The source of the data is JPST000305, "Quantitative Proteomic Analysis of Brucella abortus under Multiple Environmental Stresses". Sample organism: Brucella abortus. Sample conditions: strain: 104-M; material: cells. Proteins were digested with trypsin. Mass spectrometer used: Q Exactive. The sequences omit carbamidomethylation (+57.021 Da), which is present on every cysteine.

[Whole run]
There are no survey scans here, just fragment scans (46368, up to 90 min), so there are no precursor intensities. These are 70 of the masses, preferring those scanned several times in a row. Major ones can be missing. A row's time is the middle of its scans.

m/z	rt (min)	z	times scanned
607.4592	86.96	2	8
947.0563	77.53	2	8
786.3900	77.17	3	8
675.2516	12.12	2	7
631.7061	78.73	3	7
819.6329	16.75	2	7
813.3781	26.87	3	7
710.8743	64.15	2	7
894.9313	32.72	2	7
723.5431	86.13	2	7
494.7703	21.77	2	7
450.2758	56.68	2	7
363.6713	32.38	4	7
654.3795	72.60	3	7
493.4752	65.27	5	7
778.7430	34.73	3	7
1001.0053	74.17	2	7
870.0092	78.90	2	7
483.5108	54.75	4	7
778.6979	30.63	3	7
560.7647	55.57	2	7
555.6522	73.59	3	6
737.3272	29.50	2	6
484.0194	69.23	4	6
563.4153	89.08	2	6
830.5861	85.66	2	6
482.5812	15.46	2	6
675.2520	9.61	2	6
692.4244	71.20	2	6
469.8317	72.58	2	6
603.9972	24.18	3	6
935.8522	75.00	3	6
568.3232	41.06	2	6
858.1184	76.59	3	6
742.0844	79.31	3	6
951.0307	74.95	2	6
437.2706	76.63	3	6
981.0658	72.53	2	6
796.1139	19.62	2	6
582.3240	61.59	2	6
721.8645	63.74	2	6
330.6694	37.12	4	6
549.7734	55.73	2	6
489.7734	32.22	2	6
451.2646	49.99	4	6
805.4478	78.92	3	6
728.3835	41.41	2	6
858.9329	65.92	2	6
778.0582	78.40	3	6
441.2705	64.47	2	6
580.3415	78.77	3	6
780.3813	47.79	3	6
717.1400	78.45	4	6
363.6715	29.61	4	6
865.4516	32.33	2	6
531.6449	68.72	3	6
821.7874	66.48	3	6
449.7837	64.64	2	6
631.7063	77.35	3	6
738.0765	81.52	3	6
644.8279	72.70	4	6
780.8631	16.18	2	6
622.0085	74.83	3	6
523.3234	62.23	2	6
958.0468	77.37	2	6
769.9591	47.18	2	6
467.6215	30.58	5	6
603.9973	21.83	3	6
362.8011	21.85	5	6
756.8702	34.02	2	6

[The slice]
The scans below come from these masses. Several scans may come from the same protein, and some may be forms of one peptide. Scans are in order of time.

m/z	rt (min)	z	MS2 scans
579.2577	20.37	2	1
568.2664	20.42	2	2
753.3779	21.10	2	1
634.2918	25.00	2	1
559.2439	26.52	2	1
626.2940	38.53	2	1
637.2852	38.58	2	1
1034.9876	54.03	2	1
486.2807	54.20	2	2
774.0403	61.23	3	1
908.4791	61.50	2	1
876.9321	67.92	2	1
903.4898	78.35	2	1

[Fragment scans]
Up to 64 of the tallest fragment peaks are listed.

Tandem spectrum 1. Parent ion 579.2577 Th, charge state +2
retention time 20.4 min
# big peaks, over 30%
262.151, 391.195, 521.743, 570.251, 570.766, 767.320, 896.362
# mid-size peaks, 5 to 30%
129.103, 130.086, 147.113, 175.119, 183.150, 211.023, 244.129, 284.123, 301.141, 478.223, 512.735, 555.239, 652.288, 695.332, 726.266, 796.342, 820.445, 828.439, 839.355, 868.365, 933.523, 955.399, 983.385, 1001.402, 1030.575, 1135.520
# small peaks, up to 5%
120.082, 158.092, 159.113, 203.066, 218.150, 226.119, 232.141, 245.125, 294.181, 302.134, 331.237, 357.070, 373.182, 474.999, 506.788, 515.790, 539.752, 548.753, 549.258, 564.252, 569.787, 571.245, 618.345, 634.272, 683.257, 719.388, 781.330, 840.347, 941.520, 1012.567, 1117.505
Top candidate: unknown

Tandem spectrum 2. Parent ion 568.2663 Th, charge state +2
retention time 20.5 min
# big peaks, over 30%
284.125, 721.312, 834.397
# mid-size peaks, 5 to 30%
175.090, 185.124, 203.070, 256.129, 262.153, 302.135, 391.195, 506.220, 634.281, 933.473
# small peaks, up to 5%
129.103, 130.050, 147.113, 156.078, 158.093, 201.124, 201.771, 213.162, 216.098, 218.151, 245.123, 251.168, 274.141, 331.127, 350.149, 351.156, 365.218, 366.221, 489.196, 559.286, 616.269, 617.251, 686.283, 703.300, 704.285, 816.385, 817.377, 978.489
Top candidate: DSVISQDESR
How sure: firm, 99%
Protein: Ribosome-recycling factor (frr, Q57CY0)
Fragment matches: [(721.312, "y6"), (834.397, "y7"), (284.125, "b3-H2O"), (302.135, "b3"), (203.070, "b2"), (634.281, "y5"), (391.195, "y3"), (262.153, "y2"), (506.220, "y4"), (933.473, "y8"), (617.251, "y5-NH3"), (816.385, "y7-H2O"), (704.285, "y6-NH3"), (201.124, "int. IS"), (817.377, "y7-NH3"), (274.141, "a3"), (616.269, "y5-H2O"), (213.162, "int. VI"), (245.123, "y2-NH3"), (703.300, "y6-H2O"), (216.098, "int. SQ"), (158.093, "y1-NH3"), (331.127, "int. SQD"), (489.196, "y4-NH3")]

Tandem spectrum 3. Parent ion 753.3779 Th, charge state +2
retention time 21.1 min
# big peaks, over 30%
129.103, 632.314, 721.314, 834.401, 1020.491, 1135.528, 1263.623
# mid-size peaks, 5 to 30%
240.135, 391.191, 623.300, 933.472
Relative to scan 2, this peptide measures about 370.22 Da heavier. Shared peaks include that scan's y3, y6, y7 and y8.
Top candidate: LEKDSVISQDESR
How sure: firm, 99%
Protein: Ribosome-recycling factor (frr, Q57CY0)
Fragment matches: [(721.314, "y6"), (1135.528, "y10"), (834.401, "y7"), (632.314, "y11^2"), (1020.491, "y9"), (1263.623, "y11"), (933.472, "y8"), (391.191, "y3")]

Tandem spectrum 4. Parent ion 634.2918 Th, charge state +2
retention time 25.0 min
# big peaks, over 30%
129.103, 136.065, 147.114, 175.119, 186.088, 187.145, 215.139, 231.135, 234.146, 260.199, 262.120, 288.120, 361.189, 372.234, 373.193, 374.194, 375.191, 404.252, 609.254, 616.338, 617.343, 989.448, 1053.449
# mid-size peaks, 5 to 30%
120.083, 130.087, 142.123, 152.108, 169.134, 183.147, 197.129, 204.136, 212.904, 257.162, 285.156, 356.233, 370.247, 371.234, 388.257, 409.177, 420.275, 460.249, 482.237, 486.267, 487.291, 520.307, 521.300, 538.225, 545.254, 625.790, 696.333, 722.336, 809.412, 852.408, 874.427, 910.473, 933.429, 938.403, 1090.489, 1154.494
Top candidate: LTDDTIAEM(+15.99)DK
How sure: firm, 99%
Protein: Ribosome-recycling factor (frr, Q57CY0)
Fragment matches: [(609.254, "y5"), (1053.449, "y9"), (187.145, "a2"), (129.103, "y1-H2O"), (989.448, "y9-CH4SO"), (147.114, "y1"), (215.139, "b2"), (722.336, "y6"), (1154.494, "y10"), (538.225, "y4"), (130.087, "y1-NH3"), (1090.489, "y10-CH4SO"), (197.129, "b2-H2O"), (938.403, "y8"), (409.177, "y3")]

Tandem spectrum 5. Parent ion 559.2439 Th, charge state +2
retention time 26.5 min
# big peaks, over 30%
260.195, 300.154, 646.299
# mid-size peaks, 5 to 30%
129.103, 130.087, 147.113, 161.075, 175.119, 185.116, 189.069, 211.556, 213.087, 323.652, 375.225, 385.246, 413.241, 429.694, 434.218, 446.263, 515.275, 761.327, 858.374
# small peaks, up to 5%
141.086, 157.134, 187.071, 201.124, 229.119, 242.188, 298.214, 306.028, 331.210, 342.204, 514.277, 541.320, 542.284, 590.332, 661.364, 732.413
Top candidate: GMAPDPDMQR
How sure: good, 95%
Protein: BON domain-containing protein (BruAb1_0658, Q57EA1)
Fragment matches: [(646.299, "y5"), (189.069, "b2"), (858.374, "y7"), (175.119, "y1"), (161.075, "a2"), (434.218, "y3"), (429.694, "y7^2"), (761.327, "y6"), (323.652, "y5^2")]

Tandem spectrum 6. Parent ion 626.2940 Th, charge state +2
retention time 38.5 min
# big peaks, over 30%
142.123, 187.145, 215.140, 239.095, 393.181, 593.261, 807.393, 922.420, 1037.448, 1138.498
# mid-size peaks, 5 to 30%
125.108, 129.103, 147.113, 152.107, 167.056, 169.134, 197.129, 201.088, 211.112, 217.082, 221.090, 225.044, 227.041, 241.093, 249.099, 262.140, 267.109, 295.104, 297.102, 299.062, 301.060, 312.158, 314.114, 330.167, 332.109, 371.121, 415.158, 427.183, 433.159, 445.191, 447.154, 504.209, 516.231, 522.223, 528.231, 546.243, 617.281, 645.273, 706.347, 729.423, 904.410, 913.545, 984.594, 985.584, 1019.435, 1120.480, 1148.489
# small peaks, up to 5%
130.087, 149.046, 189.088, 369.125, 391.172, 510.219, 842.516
Against scan 4, this peptide measures about 16.00 Da lighter. The peaks in common include scan 4's b2 and y1. Shifted by that mass: scan 4's y3 to 393.181, y4 to 522.223, y5 to 593.261, y6 to 706.347, y8 to 922.420.
Top candidate: LTDDTIAEMDK
How sure: firm, 99%
Protein: Ribosome-recycling factor (frr, Q57CY0)
Fragment matches: [(1037.448, "y9"), (187.145, "a2"), (593.261, "y5"), (1138.498, "y10"), (393.181, "y3"), (215.140, "b2"), (807.393, "y7"), (922.420, "y8"), (706.347, "y6"), (522.223, "y4"), (332.109, "int. TDD"), (262.140, "y2"), (427.183, "b4-H2O"), (312.158, "b3-H2O"), (217.082, "int. TD"), (445.191, "b4"), (147.113, "y1"), (528.231, "b5-H2O"), (197.129, "b2-H2O"), (504.209, "y4-H2O"), (129.103, "y1-H2O"), (1019.435, "y9-H2O"), (1120.480, "y10-H2O"), (433.159, "int. TDDT"), (330.167, "b3"), (201.088, "int. AE"), (447.154, "int. AEMD"), (904.410, "y8-H2O"), (546.243, "b5"), (510.219, "y9-H2O^2"), (189.088, "int. TD-CO"), (130.087, "y1-NH3")]

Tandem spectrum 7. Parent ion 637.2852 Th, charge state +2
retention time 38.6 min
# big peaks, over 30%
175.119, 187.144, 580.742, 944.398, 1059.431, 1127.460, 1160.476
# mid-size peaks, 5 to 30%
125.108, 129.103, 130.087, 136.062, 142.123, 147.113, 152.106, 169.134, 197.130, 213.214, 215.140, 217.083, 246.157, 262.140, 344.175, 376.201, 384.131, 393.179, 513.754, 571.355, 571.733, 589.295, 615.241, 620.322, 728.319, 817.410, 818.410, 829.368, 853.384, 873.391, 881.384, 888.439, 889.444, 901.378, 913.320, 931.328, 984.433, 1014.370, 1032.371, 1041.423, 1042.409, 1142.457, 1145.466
Relative to scan 6, this peptide measures about 21.98 Da heavier. Recurring here: that scan's b2, y1, y2 and y3. Moved by the same mass: scan 6's y5 to 615.241, y6 to 728.319, y7 to 829.368, y8 to 944.398, y9 to 1059.431.
Top candidate: LTDDTIAEMDK plus a sodium ion in place of a proton (+21.982 Da), site not determined
How sure: good, 90%
Protein: Ribosome-recycling factor (frr, Q57CY0)
Fragment matches: [(1160.476, "y10"), (1059.431, "y9"), (187.144, "a2"), (1127.460, "b10"), (580.742, "y10^2"), (944.398, "y8"), (829.368, "y7"), (147.113, "y1"), (130.087, "y1-NH3"), (129.103, "y1-H2O"), (881.384, "b8"), (215.140, "b2"), (1142.457, "y10-H2O"), (197.130, "b2-H2O"), (615.241, "y5"), (1041.423, "y9-H2O"), (262.140, "y2"), (393.179, "y3"), (571.733, "y10-H2O^2"), (728.319, "y6"), (1042.409, "y9-NH3"), (217.083, "int. TD")]

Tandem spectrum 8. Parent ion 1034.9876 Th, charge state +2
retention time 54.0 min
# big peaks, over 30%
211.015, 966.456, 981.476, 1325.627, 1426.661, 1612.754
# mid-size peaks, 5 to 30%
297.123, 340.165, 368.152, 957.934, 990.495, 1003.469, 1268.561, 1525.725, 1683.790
Top candidate: EQGAASVTGYDLSQNMLER
How sure: good, 90%
Protein: Methyltransferase type 11 domain-containing protein (BruAb1_0111, Q57FQ7)
Fragment matches: [(1426.661, "y12"), (1612.754, "y14"), (297.123, "b3-H2O"), (1683.790, "y15"), (368.152, "b4-H2O"), (1525.725, "y13"), (990.495, "y8")]

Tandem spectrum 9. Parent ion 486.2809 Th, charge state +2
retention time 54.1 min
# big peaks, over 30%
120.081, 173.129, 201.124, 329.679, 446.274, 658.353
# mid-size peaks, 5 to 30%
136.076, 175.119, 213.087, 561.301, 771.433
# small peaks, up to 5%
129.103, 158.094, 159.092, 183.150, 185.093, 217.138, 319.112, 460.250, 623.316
Top candidate: SLLPDLTGR
How sure: firm, 99%
Protein: Methyltransferase type 11 domain-containing protein (BruAb1_0111, Q57FQ7)
Fragment matches: [(658.353, "y6"), (173.129, "a2"), (201.124, "b2"), (446.274, "y4"), (329.679, "y6^2"), (561.301, "y5"), (771.433, "y7"), (175.119, "y1"), (213.087, "int. PD"), (185.093, "int. PD-CO"), (158.094, "y1-NH3")]

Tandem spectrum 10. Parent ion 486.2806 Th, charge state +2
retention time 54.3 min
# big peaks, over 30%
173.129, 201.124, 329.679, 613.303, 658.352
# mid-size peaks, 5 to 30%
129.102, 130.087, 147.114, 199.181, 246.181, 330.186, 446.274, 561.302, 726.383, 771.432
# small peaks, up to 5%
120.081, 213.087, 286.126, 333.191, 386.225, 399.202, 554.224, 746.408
Same precursor as scan 9 and at about the same time. The peaks in common include scan 9's b2, y4, y5, y6, y6^2 and y7.
Top candidate: SLLPDLTGR
How sure: firm, 99%
Protein: Methyltransferase type 11 domain-containing protein (BruAb1_0111, Q57FQ7)
Fragment matches: [(658.352, "y6"), (173.129, "a2"), (201.124, "b2"), (329.679, "y6^2"), (446.274, "y4"), (771.432, "y7"), (561.302, "y5"), (213.087, "int. PD"), (386.225, "y7^2"), (333.191, "y3")]

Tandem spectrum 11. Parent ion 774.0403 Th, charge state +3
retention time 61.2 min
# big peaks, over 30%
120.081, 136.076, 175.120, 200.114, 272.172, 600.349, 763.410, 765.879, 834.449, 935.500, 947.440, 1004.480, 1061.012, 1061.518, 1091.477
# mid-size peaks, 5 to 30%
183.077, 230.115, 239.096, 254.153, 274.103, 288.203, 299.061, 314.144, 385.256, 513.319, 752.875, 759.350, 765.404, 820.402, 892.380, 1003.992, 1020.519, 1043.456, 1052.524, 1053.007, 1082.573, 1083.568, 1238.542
Top candidate: AQNIYDRDDFFTAYSQLPR
How sure: firm, 99%
Protein: Methyltransferase type 11 domain-containing protein (BruAb1_0111, Q57FQ7)
Fragment matches: [(763.410, "y6"), (1061.518, "y17^2 isotope"), (935.500, "y8"), (120.081, "F immonium"), (834.449, "y7"), (1061.012, "y17^2"), (600.349, "y5"), (175.120, "y1"), (1091.477, "b9"), (136.076, "Y immonium"), (947.440, "y15^2"), (272.172, "y2"), (183.077, "b2-NH3"), (385.256, "y3"), (513.319, "y4"), (314.144, "b3"), (1238.542, "b10"), (1003.992, "y16^2"), (1083.568, "y9 isotope"), (1082.573, "y9")]

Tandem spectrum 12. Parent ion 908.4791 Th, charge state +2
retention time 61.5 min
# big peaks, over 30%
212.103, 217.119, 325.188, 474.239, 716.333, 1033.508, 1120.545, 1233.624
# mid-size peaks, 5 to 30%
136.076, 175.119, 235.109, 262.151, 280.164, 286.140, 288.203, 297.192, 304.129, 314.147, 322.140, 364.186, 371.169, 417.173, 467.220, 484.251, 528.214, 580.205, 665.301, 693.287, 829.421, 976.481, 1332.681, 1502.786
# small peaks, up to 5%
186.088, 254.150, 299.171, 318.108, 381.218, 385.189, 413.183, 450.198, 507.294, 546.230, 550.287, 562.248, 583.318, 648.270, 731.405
Top candidate: NAQGLVLSGFIPNNESR
How sure: good, 90%
Protein: BON domain-containing protein (BruAb1_0658, Q57EA1)
Fragment matches: [(325.188, "int. IPN"), (716.333, "y6"), (1120.545, "y10"), (1233.624, "y11"), (1033.508, "y9"), (1332.681, "y12"), (1502.786, "y14"), (829.421, "y7"), (484.251, "b5"), (175.119, "y1"), (976.481, "y8"), (314.147, "b3"), (371.169, "b4"), (262.151, "y2"), (467.220, "b5-NH3"), (583.318, "b6"), (299.171, "int. QGL"), (186.088, "b2")]

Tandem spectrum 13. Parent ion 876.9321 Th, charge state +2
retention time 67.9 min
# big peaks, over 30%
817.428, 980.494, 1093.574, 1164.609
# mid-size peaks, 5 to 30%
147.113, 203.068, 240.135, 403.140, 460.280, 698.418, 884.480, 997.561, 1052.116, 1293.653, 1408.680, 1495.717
Top candidate: GTVSDEAIYDEIEALK
How sure: firm, 99%
Protein: BON domain-containing protein (BruAb1_0658, Q57EA1)
Fragment matches: [(980.494, "y8"), (1093.574, "y9"), (1164.609, "y10"), (817.428, "y7"), (1495.717, "y13"), (240.135, "b3-H2O"), (460.280, "y4"), (1293.653, "y11"), (1408.680, "y12"), (147.113, "y1")]

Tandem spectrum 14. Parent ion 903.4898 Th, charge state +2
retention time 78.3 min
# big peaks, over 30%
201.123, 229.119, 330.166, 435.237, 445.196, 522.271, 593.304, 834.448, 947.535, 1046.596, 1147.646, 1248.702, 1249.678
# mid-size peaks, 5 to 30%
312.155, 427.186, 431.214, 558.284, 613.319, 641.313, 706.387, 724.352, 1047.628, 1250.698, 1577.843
Top candidate: DITDLTTVLQLASPYR
How sure: firm, 99%
Protein: BON domain-containing protein (BruAb1_0658, Q57EA1)
Fragment matches: [(947.535, "y8"), (522.271, "y4"), (1248.702, "y11"), (1147.646, "y10"), (201.123, "a2"), (593.304, "y5"), (435.237, "y3"), (834.448, "y7"), (1046.596, "y9"), (445.196, "b4"), (229.119, "b2"), (330.166, "b3"), (312.155, "b3-H2O"), (706.387, "y6"), (641.313, "b6-H2O"), (427.186, "b4-H2O"), (1577.843, "y14"), (558.284, "b5"), (431.214, "int. TDLT")]

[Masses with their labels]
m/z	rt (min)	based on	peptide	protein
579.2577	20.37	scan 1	unlabelled	-
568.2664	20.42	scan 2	DSVISQDESR	frr
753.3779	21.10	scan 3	LEKDSVISQDESR	frr
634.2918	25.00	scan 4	LTDDTIAEM(+15.99)DK	frr
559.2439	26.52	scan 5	GMAPDPDMQR	BON domain-containing protein (Q57EA1)
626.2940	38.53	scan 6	LTDDTIAEMDK	frr
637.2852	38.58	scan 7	LTDDTIAEMDK with a sodium ion in place of a proton (+21.982 Da) (unlocalised)	frr
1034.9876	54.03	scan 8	EQGAASVTGYDLSQNMLER	Methyltransferase type 11 domain-containing protein (Q57FQ7)
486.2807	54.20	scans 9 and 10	SLLPDLTGR	Methyltransferase type 11 domain-containing protein (Q57FQ7)
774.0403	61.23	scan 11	AQNIYDRDDFFTAYSQLPR	Methyltransferase type 11 domain-containing protein (Q57FQ7)
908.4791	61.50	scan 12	NAQGLVLSGFIPNNESR	BON domain-containing protein (Q57EA1)
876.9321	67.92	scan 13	GTVSDEAIYDEIEALK	BON domain-containing protein (Q57EA1)
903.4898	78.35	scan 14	DITDLTTVLQLASPYR	BON domain-containing protein (Q57EA1)

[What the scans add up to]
- Scans 2, 3, 4, 6 and 7: 3 peptides of Ribosome-recycling factor (frr, Q57CY0). These scans cover residues 143-155 and 164-174 of its 186 residues.
- Scans 5, 12, 13 and 14: 4 peptides of BON domain-containing protein (BruAb1_0658, Q57EA1). These scans cover residues 58-67, 81-96, 102-118 and 178-193 of its 213 residues.
- Scans 8, 9, 10 and 11: 3 peptides of Methyltransferase type 11 domain-containing protein (BruAb1_0111, Q57FQ7). These scans cover residues 2-20, 36-44 and 62-80 of its 262 residues.